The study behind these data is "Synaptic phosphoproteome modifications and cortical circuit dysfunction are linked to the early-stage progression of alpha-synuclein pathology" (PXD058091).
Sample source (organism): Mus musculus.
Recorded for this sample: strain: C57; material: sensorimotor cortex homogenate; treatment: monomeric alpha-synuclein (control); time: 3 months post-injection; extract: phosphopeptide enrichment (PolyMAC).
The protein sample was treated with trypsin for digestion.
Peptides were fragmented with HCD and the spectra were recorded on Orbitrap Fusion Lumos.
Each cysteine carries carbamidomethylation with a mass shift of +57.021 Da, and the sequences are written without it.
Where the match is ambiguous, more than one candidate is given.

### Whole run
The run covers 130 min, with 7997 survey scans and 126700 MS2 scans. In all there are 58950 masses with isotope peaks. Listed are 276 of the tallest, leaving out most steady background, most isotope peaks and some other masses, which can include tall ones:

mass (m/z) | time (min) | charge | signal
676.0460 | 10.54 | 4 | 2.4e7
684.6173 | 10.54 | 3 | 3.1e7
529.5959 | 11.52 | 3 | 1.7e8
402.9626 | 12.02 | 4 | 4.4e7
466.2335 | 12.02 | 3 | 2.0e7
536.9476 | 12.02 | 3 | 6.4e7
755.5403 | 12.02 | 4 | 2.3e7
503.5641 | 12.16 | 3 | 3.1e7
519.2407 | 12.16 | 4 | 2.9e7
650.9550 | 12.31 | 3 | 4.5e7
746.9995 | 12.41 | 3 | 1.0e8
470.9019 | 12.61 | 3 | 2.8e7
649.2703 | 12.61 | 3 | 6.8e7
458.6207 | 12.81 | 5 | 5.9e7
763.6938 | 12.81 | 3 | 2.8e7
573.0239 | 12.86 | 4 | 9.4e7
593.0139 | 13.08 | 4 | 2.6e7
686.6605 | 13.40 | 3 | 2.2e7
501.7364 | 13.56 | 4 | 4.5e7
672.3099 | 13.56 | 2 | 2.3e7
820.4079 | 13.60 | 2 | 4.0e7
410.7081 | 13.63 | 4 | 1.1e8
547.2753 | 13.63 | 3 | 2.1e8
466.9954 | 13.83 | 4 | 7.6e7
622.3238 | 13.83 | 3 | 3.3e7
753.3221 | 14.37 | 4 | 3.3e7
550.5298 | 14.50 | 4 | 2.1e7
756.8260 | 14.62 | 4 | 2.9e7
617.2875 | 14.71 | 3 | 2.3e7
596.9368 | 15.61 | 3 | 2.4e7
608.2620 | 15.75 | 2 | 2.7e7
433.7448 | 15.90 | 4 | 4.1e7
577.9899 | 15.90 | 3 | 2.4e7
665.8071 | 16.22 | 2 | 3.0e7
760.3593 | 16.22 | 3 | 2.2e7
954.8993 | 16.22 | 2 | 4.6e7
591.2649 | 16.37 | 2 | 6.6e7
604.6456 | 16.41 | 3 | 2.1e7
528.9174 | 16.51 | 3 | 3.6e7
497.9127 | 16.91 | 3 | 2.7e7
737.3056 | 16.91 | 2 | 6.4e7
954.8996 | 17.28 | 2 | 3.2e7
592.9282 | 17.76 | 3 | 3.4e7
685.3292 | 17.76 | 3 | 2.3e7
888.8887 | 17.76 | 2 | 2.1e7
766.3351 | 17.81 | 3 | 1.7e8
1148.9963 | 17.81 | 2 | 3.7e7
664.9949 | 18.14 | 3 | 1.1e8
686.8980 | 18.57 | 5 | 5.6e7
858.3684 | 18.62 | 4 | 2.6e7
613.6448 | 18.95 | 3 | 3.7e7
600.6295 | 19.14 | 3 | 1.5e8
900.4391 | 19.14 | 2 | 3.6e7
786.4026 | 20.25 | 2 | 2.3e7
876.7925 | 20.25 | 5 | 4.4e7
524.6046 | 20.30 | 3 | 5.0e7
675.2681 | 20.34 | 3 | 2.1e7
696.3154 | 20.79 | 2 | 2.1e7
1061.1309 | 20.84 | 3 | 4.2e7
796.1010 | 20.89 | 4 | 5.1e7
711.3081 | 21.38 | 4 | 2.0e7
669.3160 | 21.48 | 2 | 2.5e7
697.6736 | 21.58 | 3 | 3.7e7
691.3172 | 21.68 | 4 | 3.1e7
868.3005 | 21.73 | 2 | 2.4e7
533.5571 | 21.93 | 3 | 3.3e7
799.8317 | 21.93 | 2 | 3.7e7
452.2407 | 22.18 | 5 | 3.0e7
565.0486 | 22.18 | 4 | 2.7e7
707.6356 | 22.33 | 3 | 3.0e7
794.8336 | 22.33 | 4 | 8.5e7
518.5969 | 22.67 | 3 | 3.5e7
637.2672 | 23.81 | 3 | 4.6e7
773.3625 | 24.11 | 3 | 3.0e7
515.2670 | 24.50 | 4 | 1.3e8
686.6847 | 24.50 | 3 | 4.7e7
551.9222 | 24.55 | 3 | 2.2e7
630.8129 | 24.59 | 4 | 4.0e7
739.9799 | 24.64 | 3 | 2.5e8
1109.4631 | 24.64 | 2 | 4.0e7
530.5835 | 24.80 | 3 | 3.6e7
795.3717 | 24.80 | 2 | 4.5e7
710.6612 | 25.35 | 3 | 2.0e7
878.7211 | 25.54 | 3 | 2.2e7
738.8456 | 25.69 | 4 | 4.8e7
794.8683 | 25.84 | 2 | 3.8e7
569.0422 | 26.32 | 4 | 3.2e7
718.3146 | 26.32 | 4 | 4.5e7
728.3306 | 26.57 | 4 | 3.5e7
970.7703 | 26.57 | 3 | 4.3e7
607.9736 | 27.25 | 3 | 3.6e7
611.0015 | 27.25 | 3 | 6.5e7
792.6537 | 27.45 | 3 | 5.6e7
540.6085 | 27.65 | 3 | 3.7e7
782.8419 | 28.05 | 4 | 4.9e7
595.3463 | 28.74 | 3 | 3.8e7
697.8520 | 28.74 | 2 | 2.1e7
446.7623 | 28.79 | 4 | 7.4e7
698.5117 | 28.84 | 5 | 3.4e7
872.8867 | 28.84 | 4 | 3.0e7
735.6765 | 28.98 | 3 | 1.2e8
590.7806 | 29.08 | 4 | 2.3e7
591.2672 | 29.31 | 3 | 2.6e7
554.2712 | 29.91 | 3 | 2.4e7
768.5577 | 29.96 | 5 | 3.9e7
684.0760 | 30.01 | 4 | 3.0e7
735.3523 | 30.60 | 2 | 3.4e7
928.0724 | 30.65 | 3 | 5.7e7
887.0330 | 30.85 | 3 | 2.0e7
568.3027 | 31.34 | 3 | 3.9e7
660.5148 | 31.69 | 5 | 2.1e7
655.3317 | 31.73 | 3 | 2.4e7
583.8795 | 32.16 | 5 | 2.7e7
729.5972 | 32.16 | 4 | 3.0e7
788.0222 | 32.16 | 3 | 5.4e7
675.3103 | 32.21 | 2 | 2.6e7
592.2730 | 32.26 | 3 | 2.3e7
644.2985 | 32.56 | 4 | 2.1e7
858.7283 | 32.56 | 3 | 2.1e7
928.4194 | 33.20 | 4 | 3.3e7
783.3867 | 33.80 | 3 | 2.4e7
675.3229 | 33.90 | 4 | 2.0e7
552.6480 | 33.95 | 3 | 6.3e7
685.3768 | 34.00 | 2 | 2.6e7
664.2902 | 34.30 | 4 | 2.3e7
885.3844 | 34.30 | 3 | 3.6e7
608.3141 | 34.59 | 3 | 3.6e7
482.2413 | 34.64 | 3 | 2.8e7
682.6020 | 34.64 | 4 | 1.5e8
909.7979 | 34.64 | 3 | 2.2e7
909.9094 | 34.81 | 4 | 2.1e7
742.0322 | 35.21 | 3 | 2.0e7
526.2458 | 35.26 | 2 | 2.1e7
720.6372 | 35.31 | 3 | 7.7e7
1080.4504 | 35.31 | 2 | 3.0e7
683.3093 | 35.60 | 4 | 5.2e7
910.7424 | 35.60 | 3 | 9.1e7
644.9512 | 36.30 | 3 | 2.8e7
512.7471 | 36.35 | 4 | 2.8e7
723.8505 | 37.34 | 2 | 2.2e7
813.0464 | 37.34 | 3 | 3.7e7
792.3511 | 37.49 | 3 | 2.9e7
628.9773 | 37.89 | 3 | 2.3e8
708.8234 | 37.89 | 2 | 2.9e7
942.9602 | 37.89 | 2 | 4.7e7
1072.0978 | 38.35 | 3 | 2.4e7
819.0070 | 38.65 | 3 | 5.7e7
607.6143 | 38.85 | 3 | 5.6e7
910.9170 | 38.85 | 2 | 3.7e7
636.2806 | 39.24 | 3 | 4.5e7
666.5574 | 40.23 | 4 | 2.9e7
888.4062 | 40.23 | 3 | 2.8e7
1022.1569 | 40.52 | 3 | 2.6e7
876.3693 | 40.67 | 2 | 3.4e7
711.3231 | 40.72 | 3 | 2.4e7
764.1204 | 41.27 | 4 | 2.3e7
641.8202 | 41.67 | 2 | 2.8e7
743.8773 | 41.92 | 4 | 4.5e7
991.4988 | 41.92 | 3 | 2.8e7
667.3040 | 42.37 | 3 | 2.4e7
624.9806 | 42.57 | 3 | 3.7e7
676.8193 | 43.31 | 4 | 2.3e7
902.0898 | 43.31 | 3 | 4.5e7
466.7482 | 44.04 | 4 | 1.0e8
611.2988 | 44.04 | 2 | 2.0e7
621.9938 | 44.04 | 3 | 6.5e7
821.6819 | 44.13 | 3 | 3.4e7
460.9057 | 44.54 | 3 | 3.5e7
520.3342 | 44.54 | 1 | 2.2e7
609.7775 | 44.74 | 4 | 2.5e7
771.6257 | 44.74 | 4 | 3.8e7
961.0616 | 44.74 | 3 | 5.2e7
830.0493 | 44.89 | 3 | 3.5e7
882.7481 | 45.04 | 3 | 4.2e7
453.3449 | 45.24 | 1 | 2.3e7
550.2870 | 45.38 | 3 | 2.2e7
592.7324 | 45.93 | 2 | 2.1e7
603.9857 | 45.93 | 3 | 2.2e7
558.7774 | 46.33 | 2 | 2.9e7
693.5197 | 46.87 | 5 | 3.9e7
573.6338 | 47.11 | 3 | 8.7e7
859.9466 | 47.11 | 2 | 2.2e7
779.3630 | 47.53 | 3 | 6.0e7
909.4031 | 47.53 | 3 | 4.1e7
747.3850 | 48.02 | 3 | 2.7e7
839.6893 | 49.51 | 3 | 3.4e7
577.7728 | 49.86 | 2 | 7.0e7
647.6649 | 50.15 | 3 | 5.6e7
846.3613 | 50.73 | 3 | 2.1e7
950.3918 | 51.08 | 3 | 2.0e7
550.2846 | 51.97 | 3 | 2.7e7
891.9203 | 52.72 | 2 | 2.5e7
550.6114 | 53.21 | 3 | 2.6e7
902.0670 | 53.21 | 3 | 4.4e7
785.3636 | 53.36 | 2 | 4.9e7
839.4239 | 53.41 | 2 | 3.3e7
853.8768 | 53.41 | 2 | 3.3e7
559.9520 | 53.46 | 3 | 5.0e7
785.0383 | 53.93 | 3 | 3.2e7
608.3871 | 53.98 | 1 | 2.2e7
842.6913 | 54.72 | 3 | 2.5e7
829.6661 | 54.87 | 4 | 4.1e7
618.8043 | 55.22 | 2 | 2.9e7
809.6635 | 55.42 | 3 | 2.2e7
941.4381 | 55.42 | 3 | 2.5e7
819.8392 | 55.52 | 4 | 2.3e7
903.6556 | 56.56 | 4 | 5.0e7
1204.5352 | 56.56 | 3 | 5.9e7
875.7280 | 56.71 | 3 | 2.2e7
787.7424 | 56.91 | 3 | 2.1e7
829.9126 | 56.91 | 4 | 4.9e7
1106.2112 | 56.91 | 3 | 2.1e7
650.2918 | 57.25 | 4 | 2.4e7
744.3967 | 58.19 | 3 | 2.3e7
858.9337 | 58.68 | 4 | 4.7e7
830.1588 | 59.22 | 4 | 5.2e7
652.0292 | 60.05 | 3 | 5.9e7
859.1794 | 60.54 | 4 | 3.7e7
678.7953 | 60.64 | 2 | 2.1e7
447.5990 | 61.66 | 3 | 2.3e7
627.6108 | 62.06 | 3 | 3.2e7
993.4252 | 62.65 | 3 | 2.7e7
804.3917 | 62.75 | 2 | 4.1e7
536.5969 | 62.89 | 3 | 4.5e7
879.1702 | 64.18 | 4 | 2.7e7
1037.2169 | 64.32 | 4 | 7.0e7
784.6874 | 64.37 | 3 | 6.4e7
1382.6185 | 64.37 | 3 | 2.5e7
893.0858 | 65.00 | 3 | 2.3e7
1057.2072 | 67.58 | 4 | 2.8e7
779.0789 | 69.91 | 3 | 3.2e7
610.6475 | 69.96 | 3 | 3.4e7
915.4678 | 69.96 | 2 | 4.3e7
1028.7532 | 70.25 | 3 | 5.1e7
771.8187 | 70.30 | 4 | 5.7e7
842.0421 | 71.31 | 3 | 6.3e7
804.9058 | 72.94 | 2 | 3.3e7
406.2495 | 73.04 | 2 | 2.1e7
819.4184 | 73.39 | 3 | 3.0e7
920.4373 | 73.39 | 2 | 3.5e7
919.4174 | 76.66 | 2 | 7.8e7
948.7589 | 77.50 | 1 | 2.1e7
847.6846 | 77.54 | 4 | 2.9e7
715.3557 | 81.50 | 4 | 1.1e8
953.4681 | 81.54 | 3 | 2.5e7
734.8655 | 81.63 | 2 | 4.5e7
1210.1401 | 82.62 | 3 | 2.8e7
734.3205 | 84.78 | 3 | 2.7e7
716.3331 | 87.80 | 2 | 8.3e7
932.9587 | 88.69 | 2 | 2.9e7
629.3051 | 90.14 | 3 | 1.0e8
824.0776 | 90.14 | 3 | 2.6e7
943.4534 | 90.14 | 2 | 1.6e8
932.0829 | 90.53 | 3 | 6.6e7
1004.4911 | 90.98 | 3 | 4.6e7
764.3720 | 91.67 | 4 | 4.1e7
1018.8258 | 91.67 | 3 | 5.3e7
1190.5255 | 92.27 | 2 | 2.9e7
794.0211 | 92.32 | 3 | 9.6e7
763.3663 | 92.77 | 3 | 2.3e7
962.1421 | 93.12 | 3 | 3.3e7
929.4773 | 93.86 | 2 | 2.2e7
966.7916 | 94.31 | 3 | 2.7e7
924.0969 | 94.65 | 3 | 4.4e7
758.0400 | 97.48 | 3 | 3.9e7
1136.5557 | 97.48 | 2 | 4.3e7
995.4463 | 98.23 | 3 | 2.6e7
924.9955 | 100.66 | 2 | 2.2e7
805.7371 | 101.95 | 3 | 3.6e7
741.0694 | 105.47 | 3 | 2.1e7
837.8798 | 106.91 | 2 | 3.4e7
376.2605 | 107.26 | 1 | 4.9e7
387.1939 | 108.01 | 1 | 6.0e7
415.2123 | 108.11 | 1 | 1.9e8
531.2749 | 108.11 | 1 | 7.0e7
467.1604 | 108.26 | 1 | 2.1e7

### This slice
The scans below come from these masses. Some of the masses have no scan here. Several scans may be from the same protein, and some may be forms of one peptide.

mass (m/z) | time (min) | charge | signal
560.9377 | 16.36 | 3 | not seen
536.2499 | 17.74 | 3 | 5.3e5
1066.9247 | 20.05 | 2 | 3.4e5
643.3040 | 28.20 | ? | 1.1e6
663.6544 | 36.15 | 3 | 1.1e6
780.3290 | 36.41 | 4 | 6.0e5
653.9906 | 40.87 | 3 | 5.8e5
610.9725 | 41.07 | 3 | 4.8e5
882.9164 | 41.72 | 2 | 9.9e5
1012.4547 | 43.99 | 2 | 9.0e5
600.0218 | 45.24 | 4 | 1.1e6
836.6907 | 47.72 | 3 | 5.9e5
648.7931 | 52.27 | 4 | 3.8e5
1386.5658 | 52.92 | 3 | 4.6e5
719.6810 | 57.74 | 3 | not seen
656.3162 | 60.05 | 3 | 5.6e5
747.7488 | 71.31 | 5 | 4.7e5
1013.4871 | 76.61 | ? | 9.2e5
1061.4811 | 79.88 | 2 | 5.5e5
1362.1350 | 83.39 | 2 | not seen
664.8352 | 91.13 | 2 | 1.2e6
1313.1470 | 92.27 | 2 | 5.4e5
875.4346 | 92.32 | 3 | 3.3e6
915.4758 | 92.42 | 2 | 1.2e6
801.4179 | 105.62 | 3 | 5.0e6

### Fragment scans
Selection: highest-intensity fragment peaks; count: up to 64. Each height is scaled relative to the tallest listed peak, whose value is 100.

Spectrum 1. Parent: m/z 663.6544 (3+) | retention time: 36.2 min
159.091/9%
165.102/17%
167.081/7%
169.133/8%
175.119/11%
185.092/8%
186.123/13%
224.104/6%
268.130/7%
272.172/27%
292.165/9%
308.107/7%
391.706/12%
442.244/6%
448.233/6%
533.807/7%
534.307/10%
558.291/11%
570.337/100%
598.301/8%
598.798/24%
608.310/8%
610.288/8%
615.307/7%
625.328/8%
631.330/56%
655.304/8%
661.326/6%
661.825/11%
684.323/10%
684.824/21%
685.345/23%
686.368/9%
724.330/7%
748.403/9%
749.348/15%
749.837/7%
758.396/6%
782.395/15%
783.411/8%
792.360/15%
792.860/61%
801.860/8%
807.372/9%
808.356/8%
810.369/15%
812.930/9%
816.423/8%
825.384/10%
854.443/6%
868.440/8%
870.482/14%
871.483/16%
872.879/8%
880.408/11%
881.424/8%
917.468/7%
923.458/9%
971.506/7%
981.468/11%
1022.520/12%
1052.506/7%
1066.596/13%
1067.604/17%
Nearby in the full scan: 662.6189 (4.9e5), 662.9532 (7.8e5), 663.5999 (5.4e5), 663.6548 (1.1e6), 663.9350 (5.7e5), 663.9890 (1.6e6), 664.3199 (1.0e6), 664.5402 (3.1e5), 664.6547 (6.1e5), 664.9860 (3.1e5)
Best match: S(ph)PTENVNTPVGKDPGLAGR, probability 75%; or SPT(ph)ENVNTPVGKDPGLAGR, probability 10%; or SPTENVNT(ph)PVGKDPGLAGR, probability 5%
Too few site-determining ions to place the modification firmly.
From: MAP kinase-activating death domain protein (Madd, Q80U28)
Fragment annotation, assuming the first: 167.081 [b2-H3PO4] | 175.119 [y1] | 268.130 [b3-H3PO4] | 533.807 [y11++] | 570.337 [y6] | 610.288 [b6-H3PO4] | 655.304 [internal PTENVN] | 661.326 [b13-H3PO4++] | 724.330 [b7-H3PO4] | 749.837 [b14-H2O++] | 825.384 [b8-H3PO4] | 854.443 [y17-NH3++] | 870.482 [y9] | 1066.596 [y11] | 1067.604 [y11 13C]

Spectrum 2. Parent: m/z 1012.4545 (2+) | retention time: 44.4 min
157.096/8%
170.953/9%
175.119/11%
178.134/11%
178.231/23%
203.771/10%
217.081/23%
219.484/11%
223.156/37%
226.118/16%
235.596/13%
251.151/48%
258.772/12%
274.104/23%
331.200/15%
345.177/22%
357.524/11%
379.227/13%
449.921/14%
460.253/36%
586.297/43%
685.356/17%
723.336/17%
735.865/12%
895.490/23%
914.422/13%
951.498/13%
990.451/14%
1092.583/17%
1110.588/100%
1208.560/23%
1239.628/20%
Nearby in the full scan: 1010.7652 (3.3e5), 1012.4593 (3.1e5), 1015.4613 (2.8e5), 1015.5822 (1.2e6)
Best match: SEGVQDAEPQSLVGS(ph)PSTR, probability 90%
From: Rho guanine nucleotide exchange factor 12 (Arhgef12, Q8R4H2)
Fragment annotation: 157.096 [internal GV] | 175.119 [y1] | 217.081 [b2] | 226.118 [internal PQ] | 274.104 [b3] | 460.253 [y4] | 586.297 [y6-H3PO4] | 685.356 [y7-H3PO4] | 1110.588 [y11-H3PO4] | 1208.560 [y11] | 1239.628 [y12-H3PO4]

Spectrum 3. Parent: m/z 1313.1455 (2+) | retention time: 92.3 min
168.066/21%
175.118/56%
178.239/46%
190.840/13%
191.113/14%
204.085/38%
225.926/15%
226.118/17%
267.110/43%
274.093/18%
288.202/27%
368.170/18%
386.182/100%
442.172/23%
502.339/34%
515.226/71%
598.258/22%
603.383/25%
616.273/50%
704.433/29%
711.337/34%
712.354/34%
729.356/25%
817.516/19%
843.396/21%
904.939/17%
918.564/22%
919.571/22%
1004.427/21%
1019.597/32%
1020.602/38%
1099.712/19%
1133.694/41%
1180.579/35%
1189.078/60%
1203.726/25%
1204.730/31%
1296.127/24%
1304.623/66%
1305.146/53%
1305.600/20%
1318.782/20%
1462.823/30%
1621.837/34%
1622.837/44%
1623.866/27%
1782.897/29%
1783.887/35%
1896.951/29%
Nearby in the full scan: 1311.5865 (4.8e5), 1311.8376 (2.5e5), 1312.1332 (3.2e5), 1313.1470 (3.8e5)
Best match: TFHETLNCCGSN(deam)ALTTLTTTILR, probability 50%
From: CD81 antigen (Cd81, P35762), if the peptide is right
Fragment annotation: 175.118 [y1] | 267.110 [internal HE] | 288.202 [y2] | 368.170 [b3-H2O] | 386.182 [b3] | 502.339 [y4] | 515.226 [b4] | 598.258 [b5-H2O] | 603.383 [y5] | 616.273 [b5] | 704.433 [y6] | 711.337 [b6-H2O] | 729.356 [b6] | 817.516 [y7] | 843.396 [b7] | 918.564 [y8] | 919.571 [y8 13C] | 1019.597 [y9] | 1020.602 [y9 13C] | 1180.579 [y21-NH3++] | 1189.078 [y21++] | 1203.726 [y11] | 1204.730 [y11 13C] | 1304.623 [p-NH3++] | 1318.782 [y12] | 1462.823 [y14] | 1622.837 [y15] | 1782.897 [y16] | 1783.887 [y16 13C] | 1896.951 [y17]

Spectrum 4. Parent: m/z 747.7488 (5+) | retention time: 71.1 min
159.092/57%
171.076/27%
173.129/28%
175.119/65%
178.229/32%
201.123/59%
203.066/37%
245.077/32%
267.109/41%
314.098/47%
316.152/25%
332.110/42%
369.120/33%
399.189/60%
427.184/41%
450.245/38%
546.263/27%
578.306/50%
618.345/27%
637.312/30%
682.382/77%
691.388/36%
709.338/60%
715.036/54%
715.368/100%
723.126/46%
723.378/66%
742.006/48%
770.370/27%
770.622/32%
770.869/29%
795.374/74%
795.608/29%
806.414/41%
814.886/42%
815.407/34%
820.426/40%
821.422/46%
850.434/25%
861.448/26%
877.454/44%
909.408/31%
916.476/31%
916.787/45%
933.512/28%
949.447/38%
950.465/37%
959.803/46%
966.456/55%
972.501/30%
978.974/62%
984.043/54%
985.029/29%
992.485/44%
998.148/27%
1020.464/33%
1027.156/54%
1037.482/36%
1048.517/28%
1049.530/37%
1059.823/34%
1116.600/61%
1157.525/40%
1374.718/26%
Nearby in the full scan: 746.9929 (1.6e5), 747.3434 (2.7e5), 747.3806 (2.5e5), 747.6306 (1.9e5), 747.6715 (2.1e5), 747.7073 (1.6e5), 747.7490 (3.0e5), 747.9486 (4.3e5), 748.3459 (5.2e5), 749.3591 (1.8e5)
Best match: ESDILSDEDEDFHHPLKQGS(ph)PTKDIEIQFQR via the M+1 peak, probability 75%; or ESDILS(ph)DEDEDFHHPLKQGSPTKDIEIQFQR via the M+1 peak, probability 10%
Too few site-determining ions to place the modification firmly.
From: Rho guanine nucleotide exchange factor TIAM2 (Tiam2, Q6ZPF3)
Fragment annotation, assuming the first: 175.119 [y1] | 314.098 [b3-H2O] | 332.110 [b3] | 427.184 [b4-H2O] | 450.245 [y3] | 578.306 [y4] | 691.388 [y5] | 820.426 [y6] | 916.476 [y7-NH3] | 933.512 [y7] | 984.043 [y17-H3PO4++] | 1374.718 [y11]

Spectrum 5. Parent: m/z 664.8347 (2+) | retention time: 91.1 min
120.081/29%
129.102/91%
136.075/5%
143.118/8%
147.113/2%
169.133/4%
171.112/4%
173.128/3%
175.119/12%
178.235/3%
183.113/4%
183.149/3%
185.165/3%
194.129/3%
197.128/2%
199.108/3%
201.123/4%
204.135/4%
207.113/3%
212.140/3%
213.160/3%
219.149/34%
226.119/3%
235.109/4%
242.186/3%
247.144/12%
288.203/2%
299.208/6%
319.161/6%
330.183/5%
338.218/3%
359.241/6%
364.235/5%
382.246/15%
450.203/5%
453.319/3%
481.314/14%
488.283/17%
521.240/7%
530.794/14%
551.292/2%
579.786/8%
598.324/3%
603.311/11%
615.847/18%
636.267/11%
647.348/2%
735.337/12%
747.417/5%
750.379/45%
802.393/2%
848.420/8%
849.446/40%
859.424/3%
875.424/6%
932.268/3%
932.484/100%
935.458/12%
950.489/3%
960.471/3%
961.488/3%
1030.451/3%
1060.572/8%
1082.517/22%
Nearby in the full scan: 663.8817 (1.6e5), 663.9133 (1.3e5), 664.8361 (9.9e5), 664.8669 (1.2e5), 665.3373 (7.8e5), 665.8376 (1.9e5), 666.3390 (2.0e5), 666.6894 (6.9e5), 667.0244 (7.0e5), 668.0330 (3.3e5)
Best match: GLKT(ph)VFDEAIR, probability 99%
From: Ras-related C3 botulinum toxin substrate 1 (Rac1, P63001) (or a close relative)
Fragment annotation: 120.081 [immonium F] | 143.118 [a2] | 171.112 [b2] | 175.119 [y1] | 219.149 [internal VF-CO] | 242.186 [internal LK] | 247.144 [internal VF] | 288.203 [y2] | 299.208 [b3] | 359.241 [y3] | 382.246 [b4-H3PO4] | 481.314 [b5-H3PO4] | 488.283 [y4] | 521.240 [b9++] | 530.794 [y9-H3PO4++] | 579.786 [y9++] | 603.311 [y5] | 615.847 [p-H3PO4++] | 750.379 [y6] | 849.446 [y7] | 932.484 [y8-H3PO4] | 1060.572 [y9-H3PO4]

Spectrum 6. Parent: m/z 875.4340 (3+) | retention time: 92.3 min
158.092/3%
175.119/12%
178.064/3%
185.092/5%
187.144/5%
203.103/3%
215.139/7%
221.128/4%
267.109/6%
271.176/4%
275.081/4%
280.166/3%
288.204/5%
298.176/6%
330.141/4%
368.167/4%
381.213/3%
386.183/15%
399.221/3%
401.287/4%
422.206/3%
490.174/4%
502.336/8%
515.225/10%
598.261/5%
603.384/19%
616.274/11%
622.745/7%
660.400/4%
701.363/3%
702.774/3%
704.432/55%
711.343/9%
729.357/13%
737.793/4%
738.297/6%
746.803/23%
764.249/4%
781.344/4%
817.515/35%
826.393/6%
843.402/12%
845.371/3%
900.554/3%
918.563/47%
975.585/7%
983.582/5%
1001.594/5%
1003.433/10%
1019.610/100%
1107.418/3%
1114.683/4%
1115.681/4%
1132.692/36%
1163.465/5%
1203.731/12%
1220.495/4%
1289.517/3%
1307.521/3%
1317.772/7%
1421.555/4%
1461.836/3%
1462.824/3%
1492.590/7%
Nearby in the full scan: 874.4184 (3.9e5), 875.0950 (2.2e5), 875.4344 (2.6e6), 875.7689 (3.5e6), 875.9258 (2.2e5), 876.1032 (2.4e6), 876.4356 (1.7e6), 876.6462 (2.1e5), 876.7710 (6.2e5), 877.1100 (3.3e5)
Best match: TFHETLNCCGSNALTTLTTTILR, probability 99%
From: CD81 antigen (Cd81, P35762)
Fragment annotation: 158.092 [y1-NH3] | 175.119 [y1] | 185.092 [internal TT-H2O] | 187.144 [internal TL-CO] | 203.103 [internal TT] | 215.139 [internal TL] | 221.128 [a2] | 267.109 [internal HE] | 271.176 [y2-NH3] | 275.081 [internal NC] | 288.204 [y2] | 330.141 [internal GSNA] | 386.183 [b3] | 401.287 [y3] | 422.206 [b7++] | 502.336 [y4] | 515.225 [b4] | 598.261 [b5-H2O] | 603.384 [y5] | 616.274 [b5] | 701.363 [a6] | 702.774 [b12-NH3++] | 704.432 [y6] | 711.343 [b6-H2O] | 729.357 [b6] | 737.793 [b13-H2O++] | 738.297 [b13-NH3++] | 746.803 [b13++] | 817.515 [y7] | 843.402 [b7] | 900.554 [y8-H2O] | 918.563 [y8] | 1001.594 [y9-H2O] | 1003.433 [b8] | 1019.610 [y9] | 1114.683 [y10-H2O] | 1115.681 [y10-H2O 13C] | 1132.692 [y10] | 1163.465 [b9] | 1203.731 [y11] | 1220.495 [b10] | 1289.517 [b11-H2O] | 1307.521 [b11] | 1317.772 [y12] | 1421.555 [b12] | 1461.836 [y14] | 1492.590 [b13]

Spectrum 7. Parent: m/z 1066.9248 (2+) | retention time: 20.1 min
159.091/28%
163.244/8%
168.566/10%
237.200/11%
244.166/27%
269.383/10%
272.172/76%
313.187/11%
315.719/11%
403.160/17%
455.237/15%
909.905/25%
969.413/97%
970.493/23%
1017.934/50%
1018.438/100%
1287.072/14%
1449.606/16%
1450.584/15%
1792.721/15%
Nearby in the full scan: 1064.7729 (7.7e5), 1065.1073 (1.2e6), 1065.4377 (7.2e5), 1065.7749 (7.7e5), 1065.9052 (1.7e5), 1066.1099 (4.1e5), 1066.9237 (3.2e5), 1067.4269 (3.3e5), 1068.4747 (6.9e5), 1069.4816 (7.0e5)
Best match: TDWSSGDASRPSSDSADS(ph)PK, probability 80%; or TDWSSGDASRPSSDS(ph)ADSPK, probability 5%
Too few site-determining ions to place the modification firmly.
From: Rho guanine nucleotide exchange factor 12 (Arhgef12, Q8R4H2)
Fragment annotation, assuming the first: 159.091 [immonium W] | 244.166 [y2] | 313.187 [y3-H3PO4] | 403.160 [b3] | 909.905 [y18-H3PO4++] | 1017.934 [p-H3PO4++] | 1018.438 [p-H3PO4++ 13C] | 1449.606 [b14]

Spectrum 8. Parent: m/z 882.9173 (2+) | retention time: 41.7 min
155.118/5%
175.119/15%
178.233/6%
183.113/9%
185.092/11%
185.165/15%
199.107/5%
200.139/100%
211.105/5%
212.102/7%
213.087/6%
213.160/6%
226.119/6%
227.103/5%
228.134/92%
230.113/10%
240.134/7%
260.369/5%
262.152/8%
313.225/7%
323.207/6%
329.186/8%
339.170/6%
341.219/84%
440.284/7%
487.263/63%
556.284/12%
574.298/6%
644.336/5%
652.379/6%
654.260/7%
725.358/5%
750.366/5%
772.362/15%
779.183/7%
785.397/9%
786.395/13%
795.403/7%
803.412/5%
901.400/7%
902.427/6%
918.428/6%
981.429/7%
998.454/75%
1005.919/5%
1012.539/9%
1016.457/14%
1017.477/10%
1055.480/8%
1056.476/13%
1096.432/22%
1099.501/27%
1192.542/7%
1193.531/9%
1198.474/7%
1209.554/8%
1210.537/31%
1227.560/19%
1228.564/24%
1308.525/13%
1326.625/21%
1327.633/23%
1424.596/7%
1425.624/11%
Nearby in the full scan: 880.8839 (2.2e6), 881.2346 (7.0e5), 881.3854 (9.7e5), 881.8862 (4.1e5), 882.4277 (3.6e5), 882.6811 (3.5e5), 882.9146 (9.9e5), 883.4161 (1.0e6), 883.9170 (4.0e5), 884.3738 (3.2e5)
Best match: NILVQTPESES(ph)PQSR, probability 65%; or NILVQTPES(ph)ESPQSR, probability 35%
Too few site-determining ions to place the modification firmly.
From: E3 ubiquitin-protein ligase TRIM9 (Trim9, Q8C7M3)
Fragment annotation, assuming the first: 175.119 [y1] | 185.165 [internal LV-CO] | 199.107 [internal TP] | 200.139 [a2] | 211.105 [b2-NH3] | 212.102 [internal QT-H2O] | 213.160 [internal LV] | 226.119 [internal PQ] | 227.103 [internal PE] | 228.134 [b2] | 230.113 [internal QT] | 262.152 [y2] | 313.225 [a3] | 323.207 [b3-H2O] | 341.219 [b3] | 440.284 [b4] | 487.263 [y4] | 556.284 [y5-H3PO4] | 654.260 [y5] | 772.362 [y7-H3PO4] | 901.400 [y8-H3PO4] | 998.454 [y9-H3PO4] | 1096.432 [y9] | 1099.501 [y10-H3PO4] | 1227.560 [y11-H3PO4] | 1228.564 [y11-H3PO4 13C] | 1326.625 [y12-H3PO4] | 1327.633 [y12-H3PO4 13C] | 1424.596 [y12]

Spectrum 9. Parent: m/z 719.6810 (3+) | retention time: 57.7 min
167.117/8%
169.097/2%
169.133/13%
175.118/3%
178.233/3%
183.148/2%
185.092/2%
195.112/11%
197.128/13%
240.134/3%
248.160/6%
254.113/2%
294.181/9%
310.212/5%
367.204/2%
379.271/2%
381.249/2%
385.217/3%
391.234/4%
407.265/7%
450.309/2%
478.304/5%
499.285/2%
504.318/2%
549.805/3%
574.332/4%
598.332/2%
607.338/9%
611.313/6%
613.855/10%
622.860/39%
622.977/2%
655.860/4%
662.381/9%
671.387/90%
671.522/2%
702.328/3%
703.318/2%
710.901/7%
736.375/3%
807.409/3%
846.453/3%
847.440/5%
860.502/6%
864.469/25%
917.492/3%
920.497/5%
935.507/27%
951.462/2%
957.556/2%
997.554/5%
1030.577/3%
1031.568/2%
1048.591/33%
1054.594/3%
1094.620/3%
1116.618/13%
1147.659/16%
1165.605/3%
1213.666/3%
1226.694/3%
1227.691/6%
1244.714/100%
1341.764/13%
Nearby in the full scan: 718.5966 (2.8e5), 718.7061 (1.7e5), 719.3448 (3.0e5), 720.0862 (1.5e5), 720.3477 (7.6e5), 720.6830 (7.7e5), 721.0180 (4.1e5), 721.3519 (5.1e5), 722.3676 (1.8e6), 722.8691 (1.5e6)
Best match: none found

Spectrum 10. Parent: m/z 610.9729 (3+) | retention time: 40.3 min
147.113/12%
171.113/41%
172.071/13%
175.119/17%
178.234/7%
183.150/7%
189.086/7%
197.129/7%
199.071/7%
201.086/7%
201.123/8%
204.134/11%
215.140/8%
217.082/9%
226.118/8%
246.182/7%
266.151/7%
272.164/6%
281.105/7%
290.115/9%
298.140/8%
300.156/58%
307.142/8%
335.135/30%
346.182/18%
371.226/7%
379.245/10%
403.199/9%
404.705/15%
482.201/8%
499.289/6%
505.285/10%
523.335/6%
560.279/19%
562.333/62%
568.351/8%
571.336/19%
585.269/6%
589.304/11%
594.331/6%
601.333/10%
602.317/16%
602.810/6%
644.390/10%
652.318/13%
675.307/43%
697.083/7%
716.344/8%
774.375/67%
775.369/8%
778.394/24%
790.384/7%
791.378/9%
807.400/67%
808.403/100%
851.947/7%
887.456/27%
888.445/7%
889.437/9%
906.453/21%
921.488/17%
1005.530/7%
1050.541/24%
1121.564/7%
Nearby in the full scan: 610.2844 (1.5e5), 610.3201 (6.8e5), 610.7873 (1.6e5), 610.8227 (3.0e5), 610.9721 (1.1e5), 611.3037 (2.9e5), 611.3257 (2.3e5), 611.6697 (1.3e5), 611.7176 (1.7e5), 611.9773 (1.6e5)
Best match: no reliable match

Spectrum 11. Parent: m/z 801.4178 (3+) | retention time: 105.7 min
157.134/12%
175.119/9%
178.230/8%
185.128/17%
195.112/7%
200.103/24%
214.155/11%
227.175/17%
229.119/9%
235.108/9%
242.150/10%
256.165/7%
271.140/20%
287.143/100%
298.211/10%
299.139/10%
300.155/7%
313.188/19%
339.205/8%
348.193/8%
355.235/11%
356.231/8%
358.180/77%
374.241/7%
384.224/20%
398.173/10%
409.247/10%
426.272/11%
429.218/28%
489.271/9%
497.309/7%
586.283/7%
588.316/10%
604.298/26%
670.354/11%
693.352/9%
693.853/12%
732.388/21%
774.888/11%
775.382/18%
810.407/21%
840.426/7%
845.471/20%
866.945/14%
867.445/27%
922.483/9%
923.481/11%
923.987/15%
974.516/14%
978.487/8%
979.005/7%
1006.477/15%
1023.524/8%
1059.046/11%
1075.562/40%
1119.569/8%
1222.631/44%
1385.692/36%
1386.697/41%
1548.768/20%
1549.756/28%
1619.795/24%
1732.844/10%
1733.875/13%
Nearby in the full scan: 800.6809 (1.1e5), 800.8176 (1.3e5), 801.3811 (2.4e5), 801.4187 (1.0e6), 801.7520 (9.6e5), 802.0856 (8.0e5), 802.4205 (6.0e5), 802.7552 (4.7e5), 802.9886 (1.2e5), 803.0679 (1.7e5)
Best match: (ac)-MIAAQLLAYYFTELKDDQVK, probability 99%
From: Isoform HK1 of Hexokinase-1 (Hk1, P17710-3) (or a close relative)
Fragment annotation: 157.134 [internal IA-CO] | 185.128 [internal IA] | 200.103 [internal AQ] | 214.155 [internal QL-CO] | 227.175 [internal LL] | 235.108 [internal AY] | 242.150 [internal QL] | 256.165 [internal IAA] | 271.140 [internal AAQ] | 287.143 [b2] | 298.211 [internal LLA] | 313.188 [internal AQL] | 348.193 [internal LAY] | 355.235 [internal QLL] | 356.231 [y3-H2O] | 358.180 [b3] | 374.241 [y3] | 384.224 [internal IAAQ] | 398.173 [internal AYY] | 426.272 [internal AQLL] | 429.218 [b4] | 489.271 [y4] | 586.283 [y5-H2O] | 604.298 [y5] | 670.354 [b6] | 693.352 [y11++] | 693.853 [y11++ 13C] | 732.388 [y6] | 774.888 [y12++] | 810.407 [y13++] | 845.471 [y7] | 866.945 [y14++] | 867.445 [y14++ 13C] | 923.481 [y15++] | 923.987 [y15++ 13C] | 974.516 [y8] | 979.005 [y16-NH3++] | 1006.477 [b17-NH3++] | 1075.562 [y9] | 1119.569 [b19-H2O++] | 1222.631 [y10] | 1385.692 [y11] | 1386.697 [y11 13C] | 1548.768 [y12] | 1619.795 [y13]

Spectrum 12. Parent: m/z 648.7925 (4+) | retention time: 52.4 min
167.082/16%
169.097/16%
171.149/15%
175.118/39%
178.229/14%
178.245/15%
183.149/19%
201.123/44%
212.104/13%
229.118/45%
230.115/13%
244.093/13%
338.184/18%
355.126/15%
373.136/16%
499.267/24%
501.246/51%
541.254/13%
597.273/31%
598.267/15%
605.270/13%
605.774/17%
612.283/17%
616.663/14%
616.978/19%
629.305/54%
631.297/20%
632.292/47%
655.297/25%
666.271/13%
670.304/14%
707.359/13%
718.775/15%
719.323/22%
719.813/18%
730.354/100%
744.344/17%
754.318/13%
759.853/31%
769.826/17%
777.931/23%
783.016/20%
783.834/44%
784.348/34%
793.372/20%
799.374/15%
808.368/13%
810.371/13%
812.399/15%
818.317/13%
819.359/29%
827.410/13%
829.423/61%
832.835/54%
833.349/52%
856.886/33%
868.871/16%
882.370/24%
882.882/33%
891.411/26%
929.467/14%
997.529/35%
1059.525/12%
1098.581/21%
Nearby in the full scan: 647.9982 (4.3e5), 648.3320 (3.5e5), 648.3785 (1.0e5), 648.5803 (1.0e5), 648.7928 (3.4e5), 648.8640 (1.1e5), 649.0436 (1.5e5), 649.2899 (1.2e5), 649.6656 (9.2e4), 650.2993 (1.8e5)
Best match: VEELDES(ph)RHMTQEVVTQYYR, probability 60%; or VEELDESRHMT(ph)QEVVTQYYR, probability 35%
Too few site-determining ions to place the modification firmly.
From: Serine/threonine-protein kinase NLK (Nlk, O54949)
Fragment annotation, assuming the first: 175.118 [y1] | 201.123 [a2] | 212.104 [internal TQ-H2O] | 229.118 [b2] | 230.115 [internal TQ] | 338.184 [y2] | 501.246 [y3] | 612.283 [y4-NH3] | 629.305 [y4] | 719.323 [b12-H3PO4++] | 730.354 [y5] | 812.399 [y6-NH3] | 829.423 [y6] | 832.835 [b13++] | 882.370 [b14++]

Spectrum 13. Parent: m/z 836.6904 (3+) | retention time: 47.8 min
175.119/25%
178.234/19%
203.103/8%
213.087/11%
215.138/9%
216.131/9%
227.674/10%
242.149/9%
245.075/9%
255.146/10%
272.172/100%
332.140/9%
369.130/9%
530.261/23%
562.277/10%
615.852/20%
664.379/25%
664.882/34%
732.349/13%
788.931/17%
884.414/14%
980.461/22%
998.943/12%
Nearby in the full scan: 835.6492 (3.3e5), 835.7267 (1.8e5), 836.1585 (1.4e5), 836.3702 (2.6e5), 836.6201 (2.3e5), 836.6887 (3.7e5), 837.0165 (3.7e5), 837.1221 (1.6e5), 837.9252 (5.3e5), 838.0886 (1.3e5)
Best match: none found

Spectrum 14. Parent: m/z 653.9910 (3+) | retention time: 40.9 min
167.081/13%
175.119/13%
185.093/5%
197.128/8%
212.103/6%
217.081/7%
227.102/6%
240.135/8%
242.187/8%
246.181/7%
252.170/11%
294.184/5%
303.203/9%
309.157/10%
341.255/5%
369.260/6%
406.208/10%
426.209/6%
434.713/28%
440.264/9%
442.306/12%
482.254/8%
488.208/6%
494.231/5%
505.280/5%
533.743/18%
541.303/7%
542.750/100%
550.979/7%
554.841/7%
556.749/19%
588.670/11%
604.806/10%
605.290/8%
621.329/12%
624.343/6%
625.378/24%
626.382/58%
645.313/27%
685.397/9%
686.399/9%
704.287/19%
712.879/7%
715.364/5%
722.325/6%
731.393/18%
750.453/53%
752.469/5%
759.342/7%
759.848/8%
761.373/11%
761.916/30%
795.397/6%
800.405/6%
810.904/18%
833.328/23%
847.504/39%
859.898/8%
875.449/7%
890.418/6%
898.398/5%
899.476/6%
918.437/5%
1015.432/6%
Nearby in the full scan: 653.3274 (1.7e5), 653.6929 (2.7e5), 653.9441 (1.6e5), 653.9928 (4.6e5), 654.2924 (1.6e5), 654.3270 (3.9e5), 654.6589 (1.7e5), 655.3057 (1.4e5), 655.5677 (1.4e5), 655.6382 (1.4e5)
Best match: LKVIRS(ph)ADVS(ph)PTTEGVK, probability 99%
From: Tripartite motif-containing protein 2 (Trim2, Q9ESN6)
Fragment annotation: 242.187 [b2] | 246.181 [y2] | 303.203 [y3] | 309.157 [y6-NH3++] | 341.255 [b3] | 482.254 [b8++] | 556.749 [y10++] | 621.329 [p-H3PO4+++] | 731.393 [y7] | 761.373 [y14-H3PO4++] | 800.405 [y8-H3PO4] | 810.904 [y15-H3PO4++] | 859.898 [y15++] | 898.398 [y8] | 899.476 [y9-H3PO4]

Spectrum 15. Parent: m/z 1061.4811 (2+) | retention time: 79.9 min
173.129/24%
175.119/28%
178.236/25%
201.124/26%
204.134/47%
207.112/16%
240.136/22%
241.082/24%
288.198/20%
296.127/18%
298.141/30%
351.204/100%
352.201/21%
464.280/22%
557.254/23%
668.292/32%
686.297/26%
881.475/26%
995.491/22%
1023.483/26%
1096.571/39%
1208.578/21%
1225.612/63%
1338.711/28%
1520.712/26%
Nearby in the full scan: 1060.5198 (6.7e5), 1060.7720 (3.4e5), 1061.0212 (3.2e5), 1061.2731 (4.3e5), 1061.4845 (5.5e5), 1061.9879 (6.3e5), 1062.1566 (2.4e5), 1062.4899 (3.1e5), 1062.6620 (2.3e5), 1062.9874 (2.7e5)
Best match: ATLS(ph)DSEIETNSATSAIFGK, probability 40%; or ATLSDS(ph)EIETNSATSAIFGK, probability 35%; or AT(ph)LSDSEIETNSATSAIFGK, probability 15%
Too few site-determining ions to place the modification firmly.
From: MAP kinase-activating death domain protein (Madd, Q80U28)
Fragment annotation, assuming the first: 204.134 [y2] | 351.204 [y3] | 464.280 [y4] | 557.254 [b6-H3PO4] | 686.297 [b7-H3PO4] | 881.475 [y9] | 1096.571 [y11] | 1208.578 [y12-NH3] | 1225.612 [y12] | 1338.711 [y13]

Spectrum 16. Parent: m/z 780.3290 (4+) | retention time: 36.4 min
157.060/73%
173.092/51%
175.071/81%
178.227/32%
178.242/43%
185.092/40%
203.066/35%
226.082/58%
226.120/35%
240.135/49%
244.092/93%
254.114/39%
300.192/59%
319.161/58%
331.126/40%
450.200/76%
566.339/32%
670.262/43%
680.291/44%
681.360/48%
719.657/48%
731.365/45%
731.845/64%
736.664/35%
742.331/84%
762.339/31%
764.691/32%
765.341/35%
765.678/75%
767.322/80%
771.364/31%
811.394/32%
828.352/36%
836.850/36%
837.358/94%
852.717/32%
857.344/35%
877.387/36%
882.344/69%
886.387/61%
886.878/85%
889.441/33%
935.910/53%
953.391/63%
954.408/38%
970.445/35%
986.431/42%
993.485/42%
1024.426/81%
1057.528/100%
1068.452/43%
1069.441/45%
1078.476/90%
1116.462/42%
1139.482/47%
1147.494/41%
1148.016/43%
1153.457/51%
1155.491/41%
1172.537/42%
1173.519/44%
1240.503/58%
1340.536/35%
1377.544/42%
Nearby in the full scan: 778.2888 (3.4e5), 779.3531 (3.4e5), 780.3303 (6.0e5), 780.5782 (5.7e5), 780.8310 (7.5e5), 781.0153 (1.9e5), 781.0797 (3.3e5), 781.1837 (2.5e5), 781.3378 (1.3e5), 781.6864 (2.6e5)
Best match: SSSSTTASSS(ph)PSTVVHSAHSEAADSTEMGDK, probability 35%; or SSSSTTAS(ph)SSPSTVVHSAHSEAADSTEMGDK, probability 15%; or SSS(ph)STTASSSPSTVVHSAHSEAADSTEMGDK, probability 10%; or SSSSTT(ph)ASSSPSTVVHSAHSEAADSTEMGDK, probability 5%
Too few site-determining ions to place the modification firmly.
From: MAP kinase-activating death domain protein (Madd, Q80U28), if the peptide is right
Fragment annotation, assuming the first: 157.060 [b2-H2O] | 175.071 [b2] | 244.092 [b3-H2O] | 300.192 [internal TVV] | 319.161 [y3] | 331.126 [b4-H2O] | 450.200 [y4] | 680.291 [y6] | 767.322 [y7] | 836.850 [y16++] | 877.387 [y17-H2O++] | 882.344 [y8] | 886.387 [y17++] | 935.910 [y18++] | 953.391 [y9] | 986.431 [y19++] | 1024.426 [y10] | 1078.476 [y21++] | 1153.457 [y11] | 1240.503 [y12] | 1377.544 [y13]

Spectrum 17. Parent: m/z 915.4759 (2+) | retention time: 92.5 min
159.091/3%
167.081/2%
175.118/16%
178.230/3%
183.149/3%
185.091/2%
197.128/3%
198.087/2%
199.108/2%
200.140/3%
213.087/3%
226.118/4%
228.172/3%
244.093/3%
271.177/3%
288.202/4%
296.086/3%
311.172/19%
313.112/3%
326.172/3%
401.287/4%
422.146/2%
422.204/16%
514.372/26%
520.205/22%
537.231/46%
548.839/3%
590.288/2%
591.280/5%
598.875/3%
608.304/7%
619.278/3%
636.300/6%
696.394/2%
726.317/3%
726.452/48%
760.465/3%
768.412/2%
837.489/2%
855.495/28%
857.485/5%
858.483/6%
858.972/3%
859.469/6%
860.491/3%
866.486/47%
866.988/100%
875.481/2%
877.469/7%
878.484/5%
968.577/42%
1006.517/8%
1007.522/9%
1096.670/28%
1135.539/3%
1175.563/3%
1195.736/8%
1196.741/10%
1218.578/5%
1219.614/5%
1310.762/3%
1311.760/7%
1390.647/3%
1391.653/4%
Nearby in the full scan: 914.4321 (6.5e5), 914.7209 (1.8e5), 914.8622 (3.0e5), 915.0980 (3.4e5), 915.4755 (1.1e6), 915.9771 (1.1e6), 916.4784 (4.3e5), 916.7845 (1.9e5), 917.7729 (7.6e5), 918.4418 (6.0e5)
Best match: (pyro)-QIS(ph)QDVKLEPDILLR, probability 99%
From: AMP deaminase 2 (Ampd2, Q9DBT5)
Fragment annotation: 175.118 [y1] | 185.091 [internal PD-CO] | 197.128 [a2] | 213.087 [internal PD] | 228.172 [internal VK] | 244.093 [internal QD] | 271.177 [y2-NH3] | 288.202 [y2] | 326.172 [internal PDI] | 401.287 [y3] | 422.204 [b4-H3PO4] | 514.372 [y4] | 537.231 [b5-H3PO4] | 548.839 [y9++] | 636.300 [b6-H3PO4] | 726.452 [y6] | 837.489 [y7-H2O] | 855.495 [y7] | 866.486 [p-H3PO4++] | 877.469 [b8-H3PO4] | 968.577 [y8] | 1006.517 [b9-H3PO4] | 1007.522 [b9-H3PO4 13C] | 1096.670 [y9] | 1195.736 [y10] | 1196.741 [y10 13C] | 1310.762 [y11]

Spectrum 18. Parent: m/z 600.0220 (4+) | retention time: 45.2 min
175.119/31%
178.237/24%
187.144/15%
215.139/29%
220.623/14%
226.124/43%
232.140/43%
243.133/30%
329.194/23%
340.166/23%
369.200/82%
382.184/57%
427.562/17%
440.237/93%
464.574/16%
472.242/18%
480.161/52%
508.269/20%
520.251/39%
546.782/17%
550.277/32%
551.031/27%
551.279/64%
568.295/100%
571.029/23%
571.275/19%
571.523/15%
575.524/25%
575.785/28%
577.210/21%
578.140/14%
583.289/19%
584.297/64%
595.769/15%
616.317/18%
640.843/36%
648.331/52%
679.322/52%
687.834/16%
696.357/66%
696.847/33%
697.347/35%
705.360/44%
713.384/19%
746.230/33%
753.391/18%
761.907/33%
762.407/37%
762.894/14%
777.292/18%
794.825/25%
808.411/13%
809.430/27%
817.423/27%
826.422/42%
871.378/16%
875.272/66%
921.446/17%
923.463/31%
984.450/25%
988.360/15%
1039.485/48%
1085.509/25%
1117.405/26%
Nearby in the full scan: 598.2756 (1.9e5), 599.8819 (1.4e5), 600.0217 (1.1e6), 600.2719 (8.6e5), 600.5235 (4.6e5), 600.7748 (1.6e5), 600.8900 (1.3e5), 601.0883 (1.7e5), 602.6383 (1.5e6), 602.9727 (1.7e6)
Best match: RS(ph)SS(ph)PAELELKDDLQQAHGR, probability 35%; or RS(ph)S(ph)SPAELELKDDLQQAHGR, probability 30%; or RSS(ph)S(ph)PAELELKDDLQQAHGR, probability 30%
Too few site-determining ions to place the modification firmly.
From: Ral GTPase-activating protein subunit alpha-2 (Ralgapa2, A3KGS3)
Fragment annotation, assuming the first: 175.119 [y1] | 215.139 [internal EL-CO] | 220.623 [y4++] | 232.140 [y2] | 243.133 [internal EL] | 340.166 [y6-NH3++] | 369.200 [y3] | 427.562 [y11+++] | 440.237 [y4] | 472.242 [internal LKDD] | 480.161 [b4-H3PO4] | 508.269 [y13+++] | 520.251 [y9++] | 551.279 [y14+++] | 568.295 [y5] | 575.524 [p-H3PO4++++] | 575.785 [y10-NH3++] | 577.210 [b5-H3PO4] | 578.140 [b4] | 584.297 [y10++] | 595.769 [p-NH3++++] | 640.843 [y11++] | 679.322 [y6-NH3] | 696.357 [y6] | 696.847 [y12-NH3++] | 697.347 [y12-NH3++ 13C] | 705.360 [y12++] | 746.230 [b6] | 753.391 [y13-NH3++] | 761.907 [y13++] | 762.407 [y13++ 13C] | 777.292 [b7-H3PO4] | 794.825 [b13++] | 809.430 [y7] | 817.423 [y14-H2O++] | 826.422 [y14++] | 875.272 [b7] | 988.360 [b8] | 1039.485 [y9] | 1117.405 [b9]

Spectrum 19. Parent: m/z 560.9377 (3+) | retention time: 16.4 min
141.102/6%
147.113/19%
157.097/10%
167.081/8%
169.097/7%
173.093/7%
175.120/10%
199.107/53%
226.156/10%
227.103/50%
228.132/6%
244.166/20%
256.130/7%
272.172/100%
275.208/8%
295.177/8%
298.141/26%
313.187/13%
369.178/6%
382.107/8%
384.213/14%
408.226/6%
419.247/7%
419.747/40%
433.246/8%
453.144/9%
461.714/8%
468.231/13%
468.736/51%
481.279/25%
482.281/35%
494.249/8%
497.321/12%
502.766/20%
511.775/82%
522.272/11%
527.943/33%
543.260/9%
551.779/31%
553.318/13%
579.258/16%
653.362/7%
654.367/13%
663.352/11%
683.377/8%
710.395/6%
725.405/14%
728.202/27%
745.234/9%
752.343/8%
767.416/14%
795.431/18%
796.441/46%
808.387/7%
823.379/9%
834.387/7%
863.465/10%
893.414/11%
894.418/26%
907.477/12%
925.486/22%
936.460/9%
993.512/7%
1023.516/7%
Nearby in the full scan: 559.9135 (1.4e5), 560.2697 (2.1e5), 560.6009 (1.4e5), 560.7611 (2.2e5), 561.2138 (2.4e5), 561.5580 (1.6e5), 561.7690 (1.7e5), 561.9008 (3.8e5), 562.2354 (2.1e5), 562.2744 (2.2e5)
Best match: no confident match

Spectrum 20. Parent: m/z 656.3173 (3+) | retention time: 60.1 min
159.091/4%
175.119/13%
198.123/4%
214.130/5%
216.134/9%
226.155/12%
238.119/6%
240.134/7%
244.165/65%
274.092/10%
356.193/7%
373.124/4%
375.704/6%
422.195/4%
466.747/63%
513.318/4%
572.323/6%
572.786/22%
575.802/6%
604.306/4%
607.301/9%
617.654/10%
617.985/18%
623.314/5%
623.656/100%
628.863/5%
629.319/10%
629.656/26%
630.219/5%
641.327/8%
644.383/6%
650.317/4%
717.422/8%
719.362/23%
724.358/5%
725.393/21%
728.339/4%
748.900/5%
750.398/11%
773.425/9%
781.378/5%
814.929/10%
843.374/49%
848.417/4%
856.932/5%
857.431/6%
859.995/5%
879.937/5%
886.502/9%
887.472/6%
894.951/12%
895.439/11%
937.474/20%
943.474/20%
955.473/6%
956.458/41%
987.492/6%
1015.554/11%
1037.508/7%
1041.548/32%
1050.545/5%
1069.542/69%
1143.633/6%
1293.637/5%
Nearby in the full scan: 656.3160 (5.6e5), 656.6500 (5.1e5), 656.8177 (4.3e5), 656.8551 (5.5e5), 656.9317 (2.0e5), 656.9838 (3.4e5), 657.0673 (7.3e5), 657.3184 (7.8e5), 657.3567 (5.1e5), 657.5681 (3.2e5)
Best match: no reliable match

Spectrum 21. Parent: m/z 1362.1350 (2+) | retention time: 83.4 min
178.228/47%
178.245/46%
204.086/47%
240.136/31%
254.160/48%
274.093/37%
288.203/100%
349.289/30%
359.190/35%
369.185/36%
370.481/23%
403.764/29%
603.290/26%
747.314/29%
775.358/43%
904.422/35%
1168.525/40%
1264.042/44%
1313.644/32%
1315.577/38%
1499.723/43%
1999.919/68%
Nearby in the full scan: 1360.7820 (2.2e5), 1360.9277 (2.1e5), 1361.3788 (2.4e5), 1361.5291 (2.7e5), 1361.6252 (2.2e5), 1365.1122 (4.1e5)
Best match: VVTEKS(ph)PTDWALFTYEGNSNDIR via the M+1 peak, probability 70%; or VVTEKSPT(ph)DWALFTYEGNSNDIR via the M+1 peak, probability 10%; or VVT(ph)EKSPTDWALFTYEGNSNDIR via the M+1 peak, probability 5%
Too few site-determining ions to place the modification firmly.
From: Drebrin-like protein (Dbnl, Q62418)
Fragment annotation, assuming the first: 288.203 [y2] | 359.190 [internal TEK] | 775.358 [y7] | 904.422 [y8] | 1168.525 [y10] | 1315.577 [y11] | 1499.723 [y13]

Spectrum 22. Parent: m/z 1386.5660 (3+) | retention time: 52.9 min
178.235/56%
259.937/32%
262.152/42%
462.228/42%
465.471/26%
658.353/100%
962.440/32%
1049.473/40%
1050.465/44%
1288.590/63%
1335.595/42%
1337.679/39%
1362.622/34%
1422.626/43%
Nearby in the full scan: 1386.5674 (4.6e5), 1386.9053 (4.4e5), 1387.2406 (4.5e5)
Best match: TSSSSEWPSEPSKGNSLDSDECS(ph)LSSGTQSSGCPVAESR via the M+1 peak, probability 10%; or TSSSSEWPS(ph)EPSKGNSLDSDECSLSSGTQSSGCPVAESR via the M+1 peak, probability 5%; or TSSSSEWPSEPSKGNS(ph)LDSDECSLSSGTQSSGCPVAESR via the M+1 peak, probability 5%; or TSSSS(ph)EWPSEPSKGNSLDSDECSLSSGTQSSGCPVAESR via the M+1 peak, probability 5%
Too few site-determining ions to place the modification firmly.
From: Rho guanine nucleotide exchange factor TIAM2 (Tiam2, Q6ZPF3), if the peptide is right
Fragment annotation, assuming the first: 262.152 [y2] | 462.228 [y4] | 658.353 [y6] | 962.440 [y9] | 1049.473 [y10] | 1335.595 [y13] | 1422.626 [y14]

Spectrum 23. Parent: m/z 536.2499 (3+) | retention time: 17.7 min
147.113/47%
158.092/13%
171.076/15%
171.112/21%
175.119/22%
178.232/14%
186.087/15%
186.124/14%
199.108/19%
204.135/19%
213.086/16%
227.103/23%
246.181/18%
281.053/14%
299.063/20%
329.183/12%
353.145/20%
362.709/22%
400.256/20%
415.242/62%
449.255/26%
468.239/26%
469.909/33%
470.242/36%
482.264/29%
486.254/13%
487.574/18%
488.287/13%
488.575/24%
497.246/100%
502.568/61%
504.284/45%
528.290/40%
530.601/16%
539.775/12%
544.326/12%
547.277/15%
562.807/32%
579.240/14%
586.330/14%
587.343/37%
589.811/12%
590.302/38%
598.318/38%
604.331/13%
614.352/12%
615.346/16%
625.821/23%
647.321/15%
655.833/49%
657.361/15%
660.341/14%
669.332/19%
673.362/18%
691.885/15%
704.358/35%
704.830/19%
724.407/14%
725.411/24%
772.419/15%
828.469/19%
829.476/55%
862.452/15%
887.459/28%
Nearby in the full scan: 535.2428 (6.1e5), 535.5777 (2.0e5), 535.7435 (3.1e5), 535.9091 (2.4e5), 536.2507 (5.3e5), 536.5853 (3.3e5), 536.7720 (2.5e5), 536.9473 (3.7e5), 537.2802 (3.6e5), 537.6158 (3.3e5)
Best match: TPDAS(ph)PEPKDQTLK, probability 99%
From: 26S proteasome non-ATPase regulatory subunit 1 (Psmd1, Q3TXS7)
Fragment annotation: 147.113 [y1] | 171.112 [a2] | 199.108 [b2] | 415.242 [y7++] | 502.568 [y13+++] | 528.290 [y9++] | 562.807 [y10-H3PO4++] | 598.318 [y11-H3PO4++] | 604.331 [y5] | 655.833 [y12-H3PO4++] | 704.358 [y13-H3PO4++] | 829.476 [y7]

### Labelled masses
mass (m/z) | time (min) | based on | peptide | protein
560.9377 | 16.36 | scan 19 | unknown | -
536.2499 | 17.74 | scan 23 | TPDAS(ph)PEPKDQTLK | Psmd1
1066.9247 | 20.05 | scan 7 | TDWSSGDASRPSSDSADS(ph)PK (site uncertain) | Arhgef12
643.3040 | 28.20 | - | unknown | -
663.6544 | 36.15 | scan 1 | S(ph)PTENVNTPVGKDPGLAGR (site uncertain) | Madd
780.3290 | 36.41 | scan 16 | SSSSTTASSS(ph)PSTVVHSAHSEAADSTEMGDK (only a guess) | Madd, if the peptide is right
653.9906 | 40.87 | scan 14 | LKVIRS(ph)ADVS(ph)PTTEGVK | Trim2
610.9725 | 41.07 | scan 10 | unknown | -
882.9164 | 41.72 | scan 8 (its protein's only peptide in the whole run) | NILVQTPESES(ph)PQSR (site uncertain) | Trim9 (rests on one peptide)
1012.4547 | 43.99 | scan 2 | SEGVQDAEPQSLVGS(ph)PSTR | Arhgef12
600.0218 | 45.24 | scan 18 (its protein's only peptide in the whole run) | RS(ph)SS(ph)PAELELKDDLQQAHGR (site uncertain) | Ralgapa2 (rests on one peptide)
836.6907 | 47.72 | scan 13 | unknown | -
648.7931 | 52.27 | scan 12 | VEELDES(ph)RHMTQEVVTQYYR (site uncertain) | Nlk
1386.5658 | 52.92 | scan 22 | TSSSSEWPSEPSKGNSLDSDECS(ph)LSSGTQSSGCPVAESR via the M+1 peak (only a guess) | Tiam2, if the peptide is right
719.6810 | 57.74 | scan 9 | unknown | -
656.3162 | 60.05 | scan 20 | unknown | -
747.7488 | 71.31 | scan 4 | ESDILSDEDEDFHHPLKQGS(ph)PTKDIEIQFQR via the M+1 peak (site uncertain) | Tiam2
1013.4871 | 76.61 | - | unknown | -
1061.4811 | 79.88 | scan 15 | ATLS(ph)DSEIETNSATSAIFGK (site uncertain) | Madd
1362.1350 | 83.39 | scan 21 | VVTEKS(ph)PTDWALFTYEGNSNDIR via the M+1 peak (site uncertain) | Dbnl
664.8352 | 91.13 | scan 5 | GLKT(ph)VFDEAIR | Rac1 (or a close relative)
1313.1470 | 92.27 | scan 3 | TFHETLNCCGSN(deam)ALTTLTTTILR (uncertain) | Cd81, if the peptide is right
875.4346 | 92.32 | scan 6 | TFHETLNCCGSNALTTLTTTILR | Cd81
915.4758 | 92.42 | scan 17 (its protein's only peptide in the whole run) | (pyro)-QIS(ph)QDVKLEPDILLR | Ampd2 (rests on one peptide)
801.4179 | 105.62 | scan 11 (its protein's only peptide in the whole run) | (ac)-MIAAQLLAYYFTELKDDQVK | Hk1 (or a close relative) (rests on one peptide)

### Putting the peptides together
- Scans 1 and 15: 2 peptides of MAP kinase-activating death domain protein (Madd, Q80U28). These scans cover residues 1058-1076 and 1234-1253 of its 1577 residues. Scan 16 may belong here too.
- Scans 2 and 7: 2 peptides of Rho guanine nucleotide exchange factor 12 (Arhgef12, Q8R4H2). These scans cover residues 292-311 and 327-345 of its 1543 residues.